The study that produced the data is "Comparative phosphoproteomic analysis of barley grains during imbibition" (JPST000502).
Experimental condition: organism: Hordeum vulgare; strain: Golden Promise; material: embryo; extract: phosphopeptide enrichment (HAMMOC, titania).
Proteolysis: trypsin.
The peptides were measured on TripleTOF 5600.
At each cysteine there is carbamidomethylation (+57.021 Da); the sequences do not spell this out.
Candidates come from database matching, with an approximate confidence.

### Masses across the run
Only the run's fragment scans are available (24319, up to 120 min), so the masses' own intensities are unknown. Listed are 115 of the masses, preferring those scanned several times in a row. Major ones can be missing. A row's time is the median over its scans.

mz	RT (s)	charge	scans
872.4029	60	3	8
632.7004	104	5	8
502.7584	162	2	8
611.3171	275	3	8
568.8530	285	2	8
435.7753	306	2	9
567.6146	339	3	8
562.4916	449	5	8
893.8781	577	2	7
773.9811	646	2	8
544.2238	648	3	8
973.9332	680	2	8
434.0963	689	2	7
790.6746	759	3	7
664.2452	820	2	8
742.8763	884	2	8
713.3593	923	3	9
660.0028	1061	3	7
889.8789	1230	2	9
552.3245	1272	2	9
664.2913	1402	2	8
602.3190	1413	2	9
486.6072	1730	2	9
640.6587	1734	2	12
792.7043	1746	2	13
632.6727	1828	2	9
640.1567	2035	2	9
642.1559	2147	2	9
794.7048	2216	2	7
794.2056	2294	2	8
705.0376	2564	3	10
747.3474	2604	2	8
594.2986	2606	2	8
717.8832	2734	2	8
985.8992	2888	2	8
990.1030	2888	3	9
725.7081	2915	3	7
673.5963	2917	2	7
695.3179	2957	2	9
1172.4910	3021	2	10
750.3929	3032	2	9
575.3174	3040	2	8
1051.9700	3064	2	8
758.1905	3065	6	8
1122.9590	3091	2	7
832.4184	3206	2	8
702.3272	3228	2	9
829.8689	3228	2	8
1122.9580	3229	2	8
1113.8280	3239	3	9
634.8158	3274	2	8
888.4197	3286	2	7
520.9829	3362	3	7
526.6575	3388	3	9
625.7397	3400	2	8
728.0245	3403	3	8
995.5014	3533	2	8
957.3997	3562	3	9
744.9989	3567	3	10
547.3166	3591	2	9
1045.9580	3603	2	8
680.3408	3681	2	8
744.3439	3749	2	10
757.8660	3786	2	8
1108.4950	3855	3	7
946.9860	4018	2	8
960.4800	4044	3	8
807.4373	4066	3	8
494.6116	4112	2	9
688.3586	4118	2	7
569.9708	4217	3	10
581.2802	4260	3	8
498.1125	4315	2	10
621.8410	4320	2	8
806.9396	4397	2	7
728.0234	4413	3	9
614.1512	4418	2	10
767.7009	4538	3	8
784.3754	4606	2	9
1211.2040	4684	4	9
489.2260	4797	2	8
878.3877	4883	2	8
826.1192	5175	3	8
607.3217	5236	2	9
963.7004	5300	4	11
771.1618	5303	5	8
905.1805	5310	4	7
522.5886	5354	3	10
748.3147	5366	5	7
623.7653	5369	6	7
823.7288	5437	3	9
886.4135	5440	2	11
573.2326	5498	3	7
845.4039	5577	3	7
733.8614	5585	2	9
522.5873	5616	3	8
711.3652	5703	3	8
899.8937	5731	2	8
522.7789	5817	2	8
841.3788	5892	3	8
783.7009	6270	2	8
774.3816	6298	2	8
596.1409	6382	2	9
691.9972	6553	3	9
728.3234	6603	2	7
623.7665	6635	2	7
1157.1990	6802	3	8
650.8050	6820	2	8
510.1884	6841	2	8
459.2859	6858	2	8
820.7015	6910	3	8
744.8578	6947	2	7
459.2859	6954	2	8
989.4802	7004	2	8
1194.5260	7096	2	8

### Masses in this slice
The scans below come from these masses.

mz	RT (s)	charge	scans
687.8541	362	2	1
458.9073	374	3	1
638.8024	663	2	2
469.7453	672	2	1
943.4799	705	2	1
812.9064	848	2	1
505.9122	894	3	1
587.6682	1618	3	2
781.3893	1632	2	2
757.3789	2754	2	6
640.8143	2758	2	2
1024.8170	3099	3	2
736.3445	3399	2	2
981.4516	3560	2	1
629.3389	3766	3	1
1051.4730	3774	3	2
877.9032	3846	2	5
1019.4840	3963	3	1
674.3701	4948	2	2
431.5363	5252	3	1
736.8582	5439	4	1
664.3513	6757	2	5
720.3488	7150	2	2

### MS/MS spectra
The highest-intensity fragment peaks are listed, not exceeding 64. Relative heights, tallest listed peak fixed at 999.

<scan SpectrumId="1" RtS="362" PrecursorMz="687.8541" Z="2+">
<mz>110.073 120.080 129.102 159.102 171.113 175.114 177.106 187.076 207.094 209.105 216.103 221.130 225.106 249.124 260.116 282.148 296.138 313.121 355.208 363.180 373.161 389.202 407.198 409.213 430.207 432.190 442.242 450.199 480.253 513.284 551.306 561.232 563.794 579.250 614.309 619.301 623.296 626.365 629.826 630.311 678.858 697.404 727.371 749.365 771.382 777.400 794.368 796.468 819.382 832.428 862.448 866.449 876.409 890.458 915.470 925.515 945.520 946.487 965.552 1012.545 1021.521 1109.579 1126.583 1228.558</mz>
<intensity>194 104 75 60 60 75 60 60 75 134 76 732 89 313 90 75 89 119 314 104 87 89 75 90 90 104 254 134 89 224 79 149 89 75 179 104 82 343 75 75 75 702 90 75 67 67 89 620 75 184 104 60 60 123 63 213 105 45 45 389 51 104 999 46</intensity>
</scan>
Fragment matches:
355.208: y3 +HAK
442.242: y4 +S
513.284: y5 +A
626.365: y6 +L
697.404: y7 +A
796.468: y8 +V
925.515: y9 +E
1012.545: y10 +S
1126.583: y11 +N
563.794: y11(2+)
249.124: b2 +TF
450.199: b4 +NS
579.250: b5 +E
129.102: y1-18
1109.579: y11-17
432.190: b4-18
561.232: b5-18
915.470: b9-18
221.130: a2
678.858: precursor-18(2+)
171.113: VA internal
209.105: HA internal
296.138: ASH internal
110.073: Imm-H
120.080: Imm-F
Interpretation: TFNSEVALASHAK (secure)

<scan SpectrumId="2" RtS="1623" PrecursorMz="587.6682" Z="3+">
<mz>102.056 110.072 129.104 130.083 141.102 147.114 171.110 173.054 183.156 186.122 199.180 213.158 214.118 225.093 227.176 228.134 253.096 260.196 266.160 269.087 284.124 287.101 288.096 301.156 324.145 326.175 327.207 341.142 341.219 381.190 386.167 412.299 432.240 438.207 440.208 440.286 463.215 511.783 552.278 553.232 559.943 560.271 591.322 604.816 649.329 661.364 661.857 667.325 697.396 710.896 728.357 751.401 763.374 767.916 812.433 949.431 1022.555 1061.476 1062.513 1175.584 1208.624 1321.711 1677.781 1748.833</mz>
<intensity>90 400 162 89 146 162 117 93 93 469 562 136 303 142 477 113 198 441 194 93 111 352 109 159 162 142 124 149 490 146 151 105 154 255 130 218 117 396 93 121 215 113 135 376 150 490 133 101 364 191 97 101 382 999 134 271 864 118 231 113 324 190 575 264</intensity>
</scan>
Fragment matches:
147.114: y1 +K
260.196: y2 +I
432.240: y4 +GD
697.396: y6 +HK
812.433: y7 +D
1022.555: y9 +PI
511.783: y9(2+)
1208.624: y11 +GE
604.816: y11(2+)
1321.711: y12 +I
661.364: y12(2+)
710.896: y13(2+) +V
767.916: y14(2+) +N
227.176: b2 +II
341.219: b3 +N
440.286: b4 +V
751.401: b14(2+)
199.180: a2
186.122: KG internal
213.158: VI internal
214.118: NV internal
228.134: IN internal
266.160: HK internal
284.124: GEP internal
381.190: DHK internal
438.207: DHKG internal
591.322: PIDHK internal
102.056: Imm-E
110.072: Imm-H
Interpretation: IINVIGEPIDHKGDIK (secure)
Probably co-isolated: DGNVVLAPSNPRDEHQHWFK, charge 4, m/z 587.29; its peaks: b2 173.054, b3 287.101, b4 386.167, y13 1677.781, y14 1748.833

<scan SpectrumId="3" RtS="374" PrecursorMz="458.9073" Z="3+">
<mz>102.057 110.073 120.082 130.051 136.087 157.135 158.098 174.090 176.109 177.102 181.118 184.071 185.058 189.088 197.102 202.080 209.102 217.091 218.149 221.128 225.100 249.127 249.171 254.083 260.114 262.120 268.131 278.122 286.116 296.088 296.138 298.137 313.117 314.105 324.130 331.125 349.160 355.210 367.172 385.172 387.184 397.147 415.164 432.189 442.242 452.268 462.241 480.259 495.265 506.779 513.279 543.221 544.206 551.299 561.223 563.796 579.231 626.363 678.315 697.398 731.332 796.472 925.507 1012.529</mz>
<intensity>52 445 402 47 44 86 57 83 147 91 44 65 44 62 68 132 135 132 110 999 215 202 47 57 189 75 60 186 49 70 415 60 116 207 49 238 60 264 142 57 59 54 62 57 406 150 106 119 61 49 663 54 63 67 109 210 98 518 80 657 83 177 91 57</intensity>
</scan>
The same neutral mass as scan 1, in a different charge state and at about the same time. Shared peaks include that scan's y4, y5, y6, y7, y8, y9, y10 and y11(2+).
Fragment matches:
218.149: y2 +AK
355.210: y3 +H
442.242: y4 +S
513.279: y5 +A
626.363: y6 +L
697.398: y7 +A
796.472: y8 +V
925.507: y9 +E
1012.529: y10 +S
506.779: y10(2+)
563.796: y11(2+) +N
249.127: b2 +TF
579.231: b5 +NSE
678.315: b6 +V
495.265: y5-18
432.189: b4-18
561.223: b5-18
731.332: b7-18
221.128: a2
197.102: SH-28 internal
209.102: HA internal
225.100: SH internal
262.120: FN internal
296.138: ASH internal
313.117: NSE-18 internal
331.125: NSE internal
367.172: ASHA internal
102.057: Imm-E
110.073: Imm-H
120.082: Imm-F
Interpretation: TFNSEVALASHAK (secure)

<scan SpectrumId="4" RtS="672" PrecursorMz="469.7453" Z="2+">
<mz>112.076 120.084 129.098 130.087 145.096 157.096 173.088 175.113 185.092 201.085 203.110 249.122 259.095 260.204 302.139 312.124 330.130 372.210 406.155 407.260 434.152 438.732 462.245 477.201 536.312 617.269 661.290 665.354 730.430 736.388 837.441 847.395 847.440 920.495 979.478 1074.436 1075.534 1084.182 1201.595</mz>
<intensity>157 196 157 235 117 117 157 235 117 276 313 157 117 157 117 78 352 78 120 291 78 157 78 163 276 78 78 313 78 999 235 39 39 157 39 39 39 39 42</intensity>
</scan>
Fragment matches:
536.312: y4
665.354: y5 +E
736.388: y6 +A
837.441: y7 +T
130.087: y1-17
185.092: b2-18
661.290: b6-18
259.095: EE internal
302.139: TAE internal
330.130: AEE internal
477.201: AEEF internal
120.084: Imm-F
Interpretation: TTAEEFLK (secure)

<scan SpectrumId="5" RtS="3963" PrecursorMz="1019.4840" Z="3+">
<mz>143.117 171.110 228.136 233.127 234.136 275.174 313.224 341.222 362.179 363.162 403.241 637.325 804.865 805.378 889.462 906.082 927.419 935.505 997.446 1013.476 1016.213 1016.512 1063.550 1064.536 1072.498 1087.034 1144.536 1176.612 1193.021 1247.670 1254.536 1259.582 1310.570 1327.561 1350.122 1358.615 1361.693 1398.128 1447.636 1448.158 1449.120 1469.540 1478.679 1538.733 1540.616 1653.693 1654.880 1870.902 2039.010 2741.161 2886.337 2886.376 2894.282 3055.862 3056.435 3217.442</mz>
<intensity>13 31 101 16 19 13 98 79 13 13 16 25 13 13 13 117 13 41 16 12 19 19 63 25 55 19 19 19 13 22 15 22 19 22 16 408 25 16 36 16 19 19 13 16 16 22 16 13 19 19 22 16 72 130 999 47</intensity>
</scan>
Fragment matches:
275.174: y3 +GAK
637.325: y6 +YAQ
935.505: y9 +GQI
1063.550: y11 +GA
1247.670: y13 +AL
1361.693: y14 +N
1654.880: y17 +VGH
1087.034: y22(2+)
1144.536: y23(2+) +D
1259.582: y25(2+) +DD
1358.615: y27(2+) +PT
2886.337: y29 +GL
171.110: b2 +AV
228.136: b3 +G
341.222: b4 +L
997.446: b20(2+)
1350.122: y27-17(2+)
143.117: a2
313.224: a4
1013.476: precursor-18(3+)
3056.435: precursor
Interpretation: AVGLPTDDDMGNSEVGHNALGAGQIYAQGAK (probable)

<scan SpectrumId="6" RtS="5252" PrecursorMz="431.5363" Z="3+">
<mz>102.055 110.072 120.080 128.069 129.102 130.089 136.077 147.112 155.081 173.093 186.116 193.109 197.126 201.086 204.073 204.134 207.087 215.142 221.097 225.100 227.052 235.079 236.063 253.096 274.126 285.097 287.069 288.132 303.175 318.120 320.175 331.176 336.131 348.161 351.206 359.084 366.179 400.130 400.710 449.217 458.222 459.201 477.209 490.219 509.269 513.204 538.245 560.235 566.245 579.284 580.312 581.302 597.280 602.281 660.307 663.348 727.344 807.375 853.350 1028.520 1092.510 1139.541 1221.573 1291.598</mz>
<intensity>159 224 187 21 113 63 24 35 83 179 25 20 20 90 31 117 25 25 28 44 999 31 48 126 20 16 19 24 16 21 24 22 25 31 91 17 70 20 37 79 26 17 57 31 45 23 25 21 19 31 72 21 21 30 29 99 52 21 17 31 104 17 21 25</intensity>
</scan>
Fragment matches:
147.112: y1 +K
204.134: y2 +G
351.206: y3 +F
509.269: y5 +GT
580.312: y6 +A
727.344: y7 +M[+15.9949]
490.219: y9(2+) +DH
1092.510: y10 +L
1221.573: y11 +E
201.086: b2 +AE
129.102: y1-18
130.089: y1-17
663.348: y7-64
458.222: y9-64(2+)
1028.520: y10-64
538.245: y10-17(2+)
602.281: y11-18(2+)
173.093: a2
366.179: LDH internal
400.130: DHM[+15.9949] internal
102.055: Imm-E
110.072: Imm-H
120.080: Imm-F
Interpretation: AELDHM[+15.9949]AGTFGK (secure)

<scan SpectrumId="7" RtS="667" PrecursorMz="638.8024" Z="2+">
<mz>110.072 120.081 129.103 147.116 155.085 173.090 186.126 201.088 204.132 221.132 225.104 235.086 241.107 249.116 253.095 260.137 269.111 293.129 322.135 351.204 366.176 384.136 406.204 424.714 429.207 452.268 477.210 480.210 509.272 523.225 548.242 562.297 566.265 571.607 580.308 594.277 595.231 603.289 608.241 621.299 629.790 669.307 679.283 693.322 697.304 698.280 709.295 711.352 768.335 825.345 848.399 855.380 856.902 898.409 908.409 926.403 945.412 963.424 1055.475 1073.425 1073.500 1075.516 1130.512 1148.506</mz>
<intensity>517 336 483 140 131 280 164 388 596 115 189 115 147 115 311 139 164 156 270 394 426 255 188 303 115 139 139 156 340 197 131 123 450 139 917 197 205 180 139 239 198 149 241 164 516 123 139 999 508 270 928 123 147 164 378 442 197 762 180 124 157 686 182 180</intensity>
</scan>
Relative to scan 6, this peptide measures about 16.00 Da lighter. The peaks in common include that scan's b2, y2, y3, y5 and y6. Moved by the same mass: that scan's y7 to 711.352.
Fragment matches:
204.132: y2 +GK
351.204: y3 +F
509.272: y5 +GT
580.308: y6 +A
711.352: y7 +M
848.399: y8 +H
424.714: y8(2+)
963.424: y9 +D
603.289: y11(2+) +EL
201.088: b2 +AE
566.265: b5 +LDH
697.304: b6 +M
768.335: b7 +A
825.345: b8 +G
926.403: b9 +T
1130.512: b11 +FG
129.103: y1-18
186.126: y2-18
562.297: y6-18
945.412: y9-18
594.277: y11-18(2+)
548.242: b5-18
679.283: b6-18
908.409: b9-18
1055.475: b10-18
173.090: a2
669.307: a6
898.409: a9
629.790: precursor-18(2+)
253.095: DH internal
366.176: LDH internal
384.136: DHM internal
110.072: Imm-H
120.081: Imm-F
Interpretation: AELDHMAGTFGK (secure)

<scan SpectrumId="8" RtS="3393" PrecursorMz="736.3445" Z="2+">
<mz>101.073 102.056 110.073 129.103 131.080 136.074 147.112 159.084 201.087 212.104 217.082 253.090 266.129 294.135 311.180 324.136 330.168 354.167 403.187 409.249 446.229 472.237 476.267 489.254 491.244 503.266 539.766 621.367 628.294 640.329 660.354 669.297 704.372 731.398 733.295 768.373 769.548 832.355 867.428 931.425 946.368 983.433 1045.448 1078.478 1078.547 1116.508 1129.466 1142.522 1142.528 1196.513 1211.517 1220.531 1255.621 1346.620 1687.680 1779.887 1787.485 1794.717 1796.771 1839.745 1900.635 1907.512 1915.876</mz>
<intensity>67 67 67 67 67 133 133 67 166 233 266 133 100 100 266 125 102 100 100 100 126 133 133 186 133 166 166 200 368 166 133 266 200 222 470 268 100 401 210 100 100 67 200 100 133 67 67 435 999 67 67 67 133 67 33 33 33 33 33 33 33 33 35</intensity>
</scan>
Fragment matches:
147.112: y1 +K
733.295: y5
832.355: y6 +V
931.425: y7 +V
1142.522: y9 +PN
1255.621: y10 +L
217.082: b2 +TD
330.168: b3 +L
640.329: b6 +PNV
129.103: y1-18
867.428: y7-64
102.056: Imm-E
136.074: Imm-Y
Interpretation: TDLPNVVEM[+15.9949]YM[+15.9949]K (secure)

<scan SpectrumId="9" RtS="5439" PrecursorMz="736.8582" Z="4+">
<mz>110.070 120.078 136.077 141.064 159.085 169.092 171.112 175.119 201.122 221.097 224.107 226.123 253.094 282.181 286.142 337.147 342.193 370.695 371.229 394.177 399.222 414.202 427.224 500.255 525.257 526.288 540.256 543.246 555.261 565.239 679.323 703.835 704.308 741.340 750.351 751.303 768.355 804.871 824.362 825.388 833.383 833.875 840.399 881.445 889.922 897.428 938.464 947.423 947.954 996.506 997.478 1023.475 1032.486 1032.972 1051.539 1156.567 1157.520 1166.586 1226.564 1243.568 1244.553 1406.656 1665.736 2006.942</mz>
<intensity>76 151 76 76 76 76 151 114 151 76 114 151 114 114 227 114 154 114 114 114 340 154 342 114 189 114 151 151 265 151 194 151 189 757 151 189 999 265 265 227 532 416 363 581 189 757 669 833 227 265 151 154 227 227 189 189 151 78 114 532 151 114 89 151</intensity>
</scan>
Fragment matches:
175.119: y1 +R
555.261: y4 +QHD
741.340: y5 +W
840.399: y6 +V
897.428: y7 +G
996.506: y8 +V
1243.568: y10 +SC
804.871: y13(2+) +TTY
1665.736: y14 +G
833.383: y14(2+)
889.922: y15(2+) +L
947.423: y16(2+) +D
2006.942: y17 +I
1032.486: y18(2+) +G
414.202: b5
543.246: b6 +E
768.355: b9 +GPA
881.445: b10 +I
938.464: b11 +G
1051.539: b12 +I
526.288: b12(2+)
1166.586: b13 +D
824.362: y14-18(2+)
1023.475: y18-18(2+)
1406.656: y26-18(2+)
679.323: b8-18
750.351: b9-18
171.112: IG internal
253.094: HD internal
282.181: PAI internal
399.222: IGID internal
110.070: Imm-H
136.077: Imm-Y
Interpretation: GGNKGEGPAIGIDLGTTYSCVGVWQHDR (secure)

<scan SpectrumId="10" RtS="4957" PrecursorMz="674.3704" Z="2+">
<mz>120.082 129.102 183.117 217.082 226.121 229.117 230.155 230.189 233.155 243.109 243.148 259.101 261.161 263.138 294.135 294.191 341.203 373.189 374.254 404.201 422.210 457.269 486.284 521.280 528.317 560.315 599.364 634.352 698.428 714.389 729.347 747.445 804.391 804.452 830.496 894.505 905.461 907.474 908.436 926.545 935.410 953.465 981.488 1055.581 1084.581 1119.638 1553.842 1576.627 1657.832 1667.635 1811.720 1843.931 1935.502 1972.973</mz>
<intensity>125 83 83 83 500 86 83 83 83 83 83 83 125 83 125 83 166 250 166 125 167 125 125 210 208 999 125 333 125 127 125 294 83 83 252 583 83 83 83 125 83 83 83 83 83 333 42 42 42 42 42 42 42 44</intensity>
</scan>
Fragment matches:
422.210: y3 +QM[+15.9949]K
521.280: y4 +V
634.352: y5 +L
747.445: y6 +L
894.505: y7 +F
1119.638: y9 +PQ
560.315: y9(2+)
229.117: b2 +LD
714.389: b6
926.545: b8 +LV
129.102: y1-18
404.201: y3-18
528.317: y9-64(2+)
226.121: PQ internal
261.161: FL internal
373.189: PQF internal
698.428: PQFLLV internal
120.082: Imm-F
Interpretation: LDPQFLLVQM[+15.9949]K (secure)

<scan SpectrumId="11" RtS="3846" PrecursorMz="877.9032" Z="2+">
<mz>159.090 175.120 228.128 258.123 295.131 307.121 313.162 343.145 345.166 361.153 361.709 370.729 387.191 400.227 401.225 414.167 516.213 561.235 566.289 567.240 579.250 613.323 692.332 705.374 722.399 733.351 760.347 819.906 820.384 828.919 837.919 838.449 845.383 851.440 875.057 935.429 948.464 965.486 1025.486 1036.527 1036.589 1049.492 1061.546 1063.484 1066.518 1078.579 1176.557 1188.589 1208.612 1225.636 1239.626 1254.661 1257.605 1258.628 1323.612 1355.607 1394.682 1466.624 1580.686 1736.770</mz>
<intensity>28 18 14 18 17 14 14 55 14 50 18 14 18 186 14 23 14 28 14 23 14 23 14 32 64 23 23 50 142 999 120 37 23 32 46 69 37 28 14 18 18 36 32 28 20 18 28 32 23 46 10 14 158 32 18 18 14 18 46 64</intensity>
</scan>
Fragment matches:
175.120: y1 +R
400.227: y3 +PQ
567.240: y4 +S[+79.9663]
820.384: y6 +PR
1063.484: y8 +NE
1176.557: y9 +L
1323.612: y10 +F
1394.682: y11 +A
361.153: b3 +SSW
579.250: b5 +AF
692.332: b6 +L
935.429: b8 +NE
1188.589: b10 +PR
1580.686: b13 +S[+79.9663]PQ
722.399: y6-98
851.440: y7-98
965.486: y8-98
1078.579: y9-98
1225.636: y10-98
613.323: y10-98(2+)
343.145: b3-18
561.235: b5-18
1257.605: b11-98
828.919: precursor-98(2+)
258.123: WA internal
159.090: Imm-W
Interpretation: SSWAFLNEPRS[+79.9663]PQR (secure)

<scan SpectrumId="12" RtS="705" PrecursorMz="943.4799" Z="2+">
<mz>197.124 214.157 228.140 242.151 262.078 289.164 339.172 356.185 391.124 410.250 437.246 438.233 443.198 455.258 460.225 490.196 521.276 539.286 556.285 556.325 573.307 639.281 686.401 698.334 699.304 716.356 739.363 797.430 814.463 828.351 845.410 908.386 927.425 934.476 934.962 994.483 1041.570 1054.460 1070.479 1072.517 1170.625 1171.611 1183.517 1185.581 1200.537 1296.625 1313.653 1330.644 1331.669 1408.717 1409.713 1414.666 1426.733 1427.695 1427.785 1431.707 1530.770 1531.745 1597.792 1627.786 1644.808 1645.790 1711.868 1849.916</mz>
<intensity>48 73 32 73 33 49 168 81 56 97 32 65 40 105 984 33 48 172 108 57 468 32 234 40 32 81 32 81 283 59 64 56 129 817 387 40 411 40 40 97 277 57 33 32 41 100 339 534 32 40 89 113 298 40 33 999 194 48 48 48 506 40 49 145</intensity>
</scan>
Fragment matches:
289.164: y2 +NR
460.225: y4 +GN
573.307: y5 +L
686.401: y6 +L
814.463: y7 +Q
1041.570: y9 +VQ
1170.625: y10 +E
1330.644: y11 +C
1431.707: y12 +T
716.356: y12(2+)
1530.770: y13 +V
1644.808: y14 +N
242.151: b2 +QI
455.258: b4 +NV
1072.517: b9
1313.653: b11 +QL
1426.733: b12 +L
1597.792: b14 +GN
1711.868: b15 +N
443.198: y4-17
556.285: y5-17
797.430: y7-17
1414.666: y12-17
1627.786: y14-17
339.172: b3-17
437.246: b4-18
438.233: b4-17
539.286: b5-17
698.334: b6-18
699.304: b6-17
828.351: b7-17
927.425: b8-17
1296.625: b11-17
1408.717: b12-18
1409.713: b12-17
214.157: a2
934.476: precursor-18(2+)
934.962: precursor-17(2+)
490.196: VTCE internal
Interpretation: QINVTCEVQQLLGNNR (secure)

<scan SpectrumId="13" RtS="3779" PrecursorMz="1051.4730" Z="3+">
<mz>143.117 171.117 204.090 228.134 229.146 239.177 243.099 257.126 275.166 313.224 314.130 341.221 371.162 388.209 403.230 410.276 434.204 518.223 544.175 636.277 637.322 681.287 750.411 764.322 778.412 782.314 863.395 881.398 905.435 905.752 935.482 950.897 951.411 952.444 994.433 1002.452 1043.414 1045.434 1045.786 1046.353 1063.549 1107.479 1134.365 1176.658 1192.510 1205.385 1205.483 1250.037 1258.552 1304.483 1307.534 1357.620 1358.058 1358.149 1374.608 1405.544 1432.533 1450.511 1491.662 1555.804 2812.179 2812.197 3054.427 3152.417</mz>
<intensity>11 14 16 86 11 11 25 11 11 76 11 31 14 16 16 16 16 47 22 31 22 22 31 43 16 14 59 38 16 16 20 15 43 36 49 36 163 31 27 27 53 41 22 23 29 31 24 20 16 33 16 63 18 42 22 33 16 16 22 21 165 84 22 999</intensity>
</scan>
Compared with scan 5, this peptide measures about 95.97 Da heavier. The peaks in common include that scan's b3, b4, y3, y6 and y11. Moved by the same mass, divided by the ion's charge: scan 5's b20(2+) to 1045.434, y23(2+) to 1192.510.
Fragment matches:
275.166: y3 +GAK
403.230: y4 +Q
637.322: y6 +YA
750.411: y7 +I
935.482: y9 +GQ
1063.549: y11 +GA
1176.658: y12 +L
1555.804: y16
778.412: y16(2+)
1192.510: y23(2+)
1250.037: y24(2+) +D
1307.534: y25(2+) +D
1358.058: y26(2+) +T
2812.197: y27 +P
1491.662: y29(2+) +GL
228.134: b3 +AVG
341.221: b4 +L
1045.434: b20(2+)
1258.552: b25(2+)
1357.620: y27-98(2+)
143.117: a2
313.224: a4
1045.786: precursor-17(3+)
3152.417: precursor
257.126: AGQ internal
Interpretation: AVGLPTDDDM[+15.9949]GNS[+79.9663]EVGHNALGAGQIYAQGAK (secure)

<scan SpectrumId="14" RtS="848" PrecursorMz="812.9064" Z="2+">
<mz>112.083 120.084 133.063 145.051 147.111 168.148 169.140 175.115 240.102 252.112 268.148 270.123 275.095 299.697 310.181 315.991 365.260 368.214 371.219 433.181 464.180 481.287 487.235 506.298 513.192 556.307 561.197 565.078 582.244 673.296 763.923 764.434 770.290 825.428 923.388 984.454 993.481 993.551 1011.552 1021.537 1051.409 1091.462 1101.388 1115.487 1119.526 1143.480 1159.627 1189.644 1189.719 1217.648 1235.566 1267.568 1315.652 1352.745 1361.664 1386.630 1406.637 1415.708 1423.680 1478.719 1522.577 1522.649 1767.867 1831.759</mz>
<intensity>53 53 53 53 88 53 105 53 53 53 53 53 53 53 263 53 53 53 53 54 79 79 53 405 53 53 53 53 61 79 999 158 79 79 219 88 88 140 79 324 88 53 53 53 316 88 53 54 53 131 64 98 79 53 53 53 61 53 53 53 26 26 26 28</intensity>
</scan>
Fragment matches:
147.111: y1 +K
310.181: y2 +Y
506.298: y4 +PV
1159.627: y11
923.388: b9
1119.526: b11 +PV
1315.652: b13 +PV
1478.719: b14 +Y
481.287: b5-98
825.428: b9-98
1021.537: b11-98
1217.648: b13-98
763.923: precursor-98(2+)
Interpretation: ARAS[+79.9663]LEGSAPVPVYK (favoured) or ARASLEGS[+79.9663]APVPVYK (outside chance)
These differ only in where the modification sits.

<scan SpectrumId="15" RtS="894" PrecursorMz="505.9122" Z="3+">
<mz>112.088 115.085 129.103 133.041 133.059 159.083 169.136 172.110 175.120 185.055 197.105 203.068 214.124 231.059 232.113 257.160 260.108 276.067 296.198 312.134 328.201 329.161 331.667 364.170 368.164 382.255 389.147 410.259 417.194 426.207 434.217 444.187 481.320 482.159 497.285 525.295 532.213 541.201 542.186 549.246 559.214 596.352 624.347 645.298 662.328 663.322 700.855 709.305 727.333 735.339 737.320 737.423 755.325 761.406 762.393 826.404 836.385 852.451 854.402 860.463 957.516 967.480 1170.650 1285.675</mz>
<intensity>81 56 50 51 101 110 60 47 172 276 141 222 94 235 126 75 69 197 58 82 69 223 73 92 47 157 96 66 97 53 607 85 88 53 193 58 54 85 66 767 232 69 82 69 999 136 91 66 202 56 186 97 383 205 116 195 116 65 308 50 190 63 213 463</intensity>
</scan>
Fragment matches:
175.120: y1 +R
434.217: y3 +CV
549.246: y4 +D
662.328: y5 +L
331.667: y5(2+)
761.406: y6 +V
860.463: y7 +V
957.516: y8 +P
1170.650: y10 +GR
1285.675: y11 +D
700.855: y12(2+) +D
231.059: b2 +DD
559.214: b5 +DGR
755.325: b7 +PV
854.402: b8 +V
967.480: b9 +L
257.160: y2-17
417.194: y3-17
532.213: y4-17
645.298: y5-17
541.201: b5-18
542.186: b5-17
737.320: b7-18
836.385: b8-18
203.068: a2
727.333: a7
826.404: a8
232.113: CV-28 internal
260.108: CV internal
276.067: DC internal
296.198: PVV internal
389.147: LDC internal
426.207: DGRP internal
444.187: DDGR internal
112.088: Imm-R-17
Interpretation: DDDGRPVVLDCVR (secure)

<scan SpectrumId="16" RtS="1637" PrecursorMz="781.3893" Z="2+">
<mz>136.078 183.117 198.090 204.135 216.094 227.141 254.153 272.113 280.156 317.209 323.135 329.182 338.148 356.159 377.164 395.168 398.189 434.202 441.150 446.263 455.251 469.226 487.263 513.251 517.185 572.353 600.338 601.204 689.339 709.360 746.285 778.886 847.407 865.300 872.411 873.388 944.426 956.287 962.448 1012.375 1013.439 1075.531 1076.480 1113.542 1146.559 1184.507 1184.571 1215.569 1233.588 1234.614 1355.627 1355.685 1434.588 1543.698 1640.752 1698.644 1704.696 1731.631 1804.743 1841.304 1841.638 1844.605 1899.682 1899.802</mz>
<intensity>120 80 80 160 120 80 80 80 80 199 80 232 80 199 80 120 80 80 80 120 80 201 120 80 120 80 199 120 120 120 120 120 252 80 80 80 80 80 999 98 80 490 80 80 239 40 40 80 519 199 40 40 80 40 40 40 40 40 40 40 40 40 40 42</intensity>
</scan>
Fragment matches:
204.135: y2 +GK
446.263: y4 +EI
689.339: y6 +NE
847.407: y8 +GT
962.448: y9 +N[+0.9840]
1075.531: y10 +L
1146.559: y11 +A
1233.588: y12 +S
709.360: y14(2+) +AL
216.094: b3 +GSA
329.182: b4 +L
600.338: b7 +SAL
944.426: y9-18
1215.569: y12-18
198.090: b3-18
Interpretation: GSALSALN[+0.9840]GTNEEIGK (secure)

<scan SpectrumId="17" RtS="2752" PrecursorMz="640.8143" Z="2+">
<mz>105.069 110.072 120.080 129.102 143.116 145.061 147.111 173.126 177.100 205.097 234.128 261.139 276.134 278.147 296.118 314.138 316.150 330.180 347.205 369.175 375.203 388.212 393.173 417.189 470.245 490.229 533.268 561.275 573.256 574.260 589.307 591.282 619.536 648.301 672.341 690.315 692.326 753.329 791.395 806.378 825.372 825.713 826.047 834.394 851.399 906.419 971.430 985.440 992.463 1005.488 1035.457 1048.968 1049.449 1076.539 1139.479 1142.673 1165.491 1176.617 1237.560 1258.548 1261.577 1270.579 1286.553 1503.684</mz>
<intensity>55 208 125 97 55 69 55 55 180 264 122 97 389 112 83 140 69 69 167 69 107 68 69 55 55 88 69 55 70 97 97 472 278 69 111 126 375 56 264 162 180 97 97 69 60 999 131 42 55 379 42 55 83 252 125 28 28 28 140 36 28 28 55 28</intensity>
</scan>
Fragment matches:
147.111: y1 +K
393.173: y3 +DM
591.282: y5 +PT
692.326: y6 +T
791.395: y7 +V
906.419: y8 +D
1005.488: y9 +V
1076.539: y10 +A
205.097: b2 +GF
276.134: b3 +A
375.203: b4 +V
490.229: b5 +D
589.307: b6 +V
129.102: y1-18
574.260: y5-17
672.341: b7-18
177.100: a2
347.205: a4
316.150: DVT internal
120.080: Imm-F
Interpretation: GFAVDVTPTDMK (secure)

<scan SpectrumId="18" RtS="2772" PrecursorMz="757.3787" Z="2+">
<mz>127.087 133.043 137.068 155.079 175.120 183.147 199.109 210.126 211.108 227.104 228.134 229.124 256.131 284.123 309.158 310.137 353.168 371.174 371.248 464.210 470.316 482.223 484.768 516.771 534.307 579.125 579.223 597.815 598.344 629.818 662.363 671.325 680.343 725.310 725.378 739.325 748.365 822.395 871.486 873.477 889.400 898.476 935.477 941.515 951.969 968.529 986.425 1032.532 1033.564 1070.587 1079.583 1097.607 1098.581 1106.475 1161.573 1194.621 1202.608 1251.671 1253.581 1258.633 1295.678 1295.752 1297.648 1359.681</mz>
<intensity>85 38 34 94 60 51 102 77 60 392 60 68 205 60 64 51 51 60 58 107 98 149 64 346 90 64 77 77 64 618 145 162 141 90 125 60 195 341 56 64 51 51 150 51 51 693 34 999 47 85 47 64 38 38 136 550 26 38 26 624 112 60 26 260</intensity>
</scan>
Fragment matches:
175.120: y1 +R
534.307: y4 +VM[+15.9949]L
662.363: y5 +Q
822.395: y6 +C
935.477: y7 +L
1032.532: y8 +P
516.771: y8(2+)
1161.573: y9 +E
1258.633: y10 +P
629.818: y10(2+)
1359.681: y11 +T
680.343: y11(2+)
155.079: b2 +GP
256.131: b3 +T
482.223: b5 +PE
871.486: y7-64
968.529: y8-64
484.768: y8-64(2+)
597.815: y10-64(2+)
1295.678: y11-64
671.325: y11-18(2+)
137.068: b2-18
464.210: b5-18
127.087: a2
228.134: a3
725.378: precursor-64(2+)
748.365: precursor-18(2+)
199.109: PT internal
227.104: PE internal
371.174: PLC internal
133.043: Imm-C(cam)
Interpretation: GPTPEPLCQVM[+15.9949]LR (secure)

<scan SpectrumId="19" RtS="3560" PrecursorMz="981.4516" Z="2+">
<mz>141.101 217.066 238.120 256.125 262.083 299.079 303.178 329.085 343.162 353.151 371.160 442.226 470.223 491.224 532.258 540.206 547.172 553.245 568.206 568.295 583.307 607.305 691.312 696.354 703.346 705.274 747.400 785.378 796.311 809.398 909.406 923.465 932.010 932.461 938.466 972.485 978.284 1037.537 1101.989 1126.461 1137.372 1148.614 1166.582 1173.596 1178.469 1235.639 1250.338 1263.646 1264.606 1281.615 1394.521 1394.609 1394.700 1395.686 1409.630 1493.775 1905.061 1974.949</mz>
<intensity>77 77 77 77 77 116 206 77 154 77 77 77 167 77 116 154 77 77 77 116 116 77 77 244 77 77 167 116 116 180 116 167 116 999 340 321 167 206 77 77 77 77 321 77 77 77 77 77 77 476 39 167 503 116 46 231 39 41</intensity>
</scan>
Fragment matches:
303.178: y2 +QR
568.295: y4 +QH
696.354: y5 +Q
938.466: y7 +EL
1037.537: y8 +V
1166.582: y9 +E
1281.615: y10 +D
1394.700: y11 +I
1493.775: y12 +V
747.400: y12(2+)
568.206: b5
796.311: b7 +ID
1394.609: b12
1264.606: y10-17
371.160: b4-98
470.223: b5-98
583.307: b6-98
540.206: a5
932.461: precursor-98(2+)
Interpretation: S[+79.9663]DSVVIDEVELQQHQR (probable) or SDS[+79.9663]VVIDEVELQQHQR (outside chance)
These differ only in where the modification sits.

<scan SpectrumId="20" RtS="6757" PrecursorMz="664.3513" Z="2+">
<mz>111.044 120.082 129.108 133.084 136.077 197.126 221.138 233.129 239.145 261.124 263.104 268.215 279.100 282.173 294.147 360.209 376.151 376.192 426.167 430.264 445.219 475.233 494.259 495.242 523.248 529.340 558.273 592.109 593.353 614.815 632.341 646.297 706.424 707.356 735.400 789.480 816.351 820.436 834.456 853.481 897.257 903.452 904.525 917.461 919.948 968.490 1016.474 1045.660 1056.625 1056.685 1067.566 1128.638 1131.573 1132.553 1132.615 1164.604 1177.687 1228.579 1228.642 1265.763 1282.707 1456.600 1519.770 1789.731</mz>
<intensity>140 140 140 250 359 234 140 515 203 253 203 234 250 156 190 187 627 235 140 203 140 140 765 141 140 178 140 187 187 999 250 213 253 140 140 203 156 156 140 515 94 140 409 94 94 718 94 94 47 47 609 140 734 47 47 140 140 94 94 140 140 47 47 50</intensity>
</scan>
Fragment matches:
294.147: y2 +M[+15.9949]K
494.259: y4 +SL
706.424: y6 +LV
853.481: y7 +F
1131.573: y9 +YD
1228.642: y10 +P
614.815: y10(2+)
197.126: b2 +VP
834.456: b7
430.264: y4-64
789.480: y7-64
1067.566: y9-64
903.452: b8-18
376.151: PYD internal
426.167: YDF internal
120.082: Imm-F
136.077: Imm-Y
Interpretation: VPYDFLVSLM[+15.9949]K (secure)

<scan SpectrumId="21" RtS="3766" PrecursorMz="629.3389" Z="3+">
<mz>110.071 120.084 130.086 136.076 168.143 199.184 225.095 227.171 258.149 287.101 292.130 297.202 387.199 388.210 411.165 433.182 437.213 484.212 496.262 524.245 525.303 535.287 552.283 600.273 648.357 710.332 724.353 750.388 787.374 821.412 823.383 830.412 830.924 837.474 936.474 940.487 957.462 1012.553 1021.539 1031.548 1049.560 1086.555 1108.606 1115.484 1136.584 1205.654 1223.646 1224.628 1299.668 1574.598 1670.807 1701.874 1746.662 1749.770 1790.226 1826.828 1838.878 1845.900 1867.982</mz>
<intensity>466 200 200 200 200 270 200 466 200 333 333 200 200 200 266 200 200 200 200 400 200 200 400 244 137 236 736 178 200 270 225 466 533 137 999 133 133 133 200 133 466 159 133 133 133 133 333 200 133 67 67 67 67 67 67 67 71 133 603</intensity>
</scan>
Fragment matches:
552.283: y4
724.353: y6 +TA
1136.584: y10
1223.646: y11 +S
830.412: y15(2+)
227.171: b2 +II
936.474: b9
1049.560: b10 +L
130.086: y1-17
258.149: y2-17
821.412: y15-18(2+)
1031.548: b10-18
199.184: a2
225.095: HS internal
292.130: YQ internal
437.213: DAIH internal
110.071: Imm-H
136.076: Imm-Y
Interpretation: IIDAIHSGELLTANYQK (probable)

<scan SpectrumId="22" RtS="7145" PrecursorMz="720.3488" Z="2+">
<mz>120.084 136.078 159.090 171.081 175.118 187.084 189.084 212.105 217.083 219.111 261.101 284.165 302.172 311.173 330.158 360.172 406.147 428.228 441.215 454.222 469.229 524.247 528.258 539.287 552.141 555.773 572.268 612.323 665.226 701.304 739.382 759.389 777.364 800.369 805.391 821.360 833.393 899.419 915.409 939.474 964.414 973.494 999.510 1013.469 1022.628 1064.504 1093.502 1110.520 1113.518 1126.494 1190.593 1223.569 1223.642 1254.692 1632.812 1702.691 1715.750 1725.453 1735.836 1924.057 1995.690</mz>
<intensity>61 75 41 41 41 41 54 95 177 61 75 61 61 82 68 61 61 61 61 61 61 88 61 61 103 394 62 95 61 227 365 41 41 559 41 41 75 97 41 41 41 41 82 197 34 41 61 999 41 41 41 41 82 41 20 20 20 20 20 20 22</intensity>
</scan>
Against scan 8, this peptide measures about 31.99 Da lighter. The peaks in common include scan 8's b2. Shifted by that mass: that scan's y5 to 701.304, y6 to 800.369, y7 to 899.419, y9 to 1110.520.
Fragment matches:
441.215: y3 +YMK
572.268: y4 +M
701.304: y5 +E
800.369: y6 +V
899.419: y7 +V
1013.469: y8 +N
1110.520: y9 +P
555.773: y9(2+)
612.323: y10(2+) +L
217.083: b2 +TD
1093.502: y9-17
189.084: a2
302.172: a3
212.105: PN internal
311.173: PNV internal
539.287: PNVVE internal
136.078: Imm-Y
Interpretation: TDLPNVVEMYMK (secure)

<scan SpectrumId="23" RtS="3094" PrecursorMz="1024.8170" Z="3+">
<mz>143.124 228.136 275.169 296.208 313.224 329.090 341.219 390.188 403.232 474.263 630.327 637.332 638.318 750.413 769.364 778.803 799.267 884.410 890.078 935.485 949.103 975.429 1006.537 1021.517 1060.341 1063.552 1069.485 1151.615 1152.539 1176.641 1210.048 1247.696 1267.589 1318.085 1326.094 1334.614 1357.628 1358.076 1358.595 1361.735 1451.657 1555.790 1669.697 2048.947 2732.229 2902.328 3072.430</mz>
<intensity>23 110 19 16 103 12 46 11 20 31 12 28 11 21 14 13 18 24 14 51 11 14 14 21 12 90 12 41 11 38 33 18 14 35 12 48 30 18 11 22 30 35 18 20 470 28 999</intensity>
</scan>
Compared with scan 5, the neutral mass is about 16.00 Da heavier. Recurring here: that scan's b3, b4, y3, y6, y9, y11 and y13. Shifted by that mass, divided by the ion's charge: scan 5's y23(2+) to 1152.539, y25(2+) to 1267.589, y29 to 2902.328.
Fragment matches:
275.169: y3 +GAK
403.232: y4 +Q
474.263: y5 +A
637.332: y6 +Y
750.413: y7 +I
935.485: y9 +GQ
1006.537: y10 +A
1063.552: y11 +G
1176.641: y12 +L
1247.696: y13 +A
1361.735: y14 +N
1555.790: y16 +GH
1021.517: y21(2+)
1152.539: y23(2+) +DM[+15.9949]
1210.048: y24(2+) +D
1267.589: y25(2+) +D
1318.085: y26(2+) +T
2732.229: y27 +P
949.103: y28(3+) +L
2902.328: y29 +G
1451.657: y29(2+)
228.136: b3 +AVG
341.219: b4 +L
769.364: b8
884.410: b9 +D
1069.485: b22(2+)
1357.628: y27-18(2+)
1358.076: y27-17(2+)
313.224: a4
3072.430: precursor
Interpretation: AVGLPTDDDM[+15.9949]GNSEVGHNALGAGQIYAQGAK (secure)

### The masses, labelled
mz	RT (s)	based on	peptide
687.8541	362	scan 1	TFNSEVALASHAK
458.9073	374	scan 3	TFNSEVALASHAK
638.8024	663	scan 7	AELDHMAGTFGK
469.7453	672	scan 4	TTAEEFLK
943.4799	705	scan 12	QINVTCEVQQLLGNNR
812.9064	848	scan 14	ARAS[+79.9663]LEGSAPVPVYK (site uncertain)
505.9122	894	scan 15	DDDGRPVVLDCVR
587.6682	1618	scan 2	IINVIGEPIDHKGDIK
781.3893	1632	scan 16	GSALSALN[+0.9840]GTNEEIGK
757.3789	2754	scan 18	GPTPEPLCQVM[+15.9949]LR
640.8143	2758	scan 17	GFAVDVTPTDMK
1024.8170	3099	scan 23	AVGLPTDDDM[+15.9949]GNSEVGHNALGAGQIYAQGAK
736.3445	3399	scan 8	TDLPNVVEM[+15.9949]YM[+15.9949]K
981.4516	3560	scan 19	S[+79.9663]DSVVIDEVELQQHQR (site uncertain)
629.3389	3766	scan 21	IIDAIHSGELLTANYQK
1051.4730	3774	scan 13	AVGLPTDDDM[+15.9949]GNS[+79.9663]EVGHNALGAGQIYAQGAK
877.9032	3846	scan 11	SSWAFLNEPRS[+79.9663]PQR
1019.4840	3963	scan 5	AVGLPTDDDMGNSEVGHNALGAGQIYAQGAK
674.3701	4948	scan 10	LDPQFLLVQM[+15.9949]K
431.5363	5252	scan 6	AELDHM[+15.9949]AGTFGK
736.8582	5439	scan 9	GGNKGEGPAIGIDLGTTYSCVGVWQHDR
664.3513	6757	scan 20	VPYDFLVSLM[+15.9949]K
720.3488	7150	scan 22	TDLPNVVEMYMK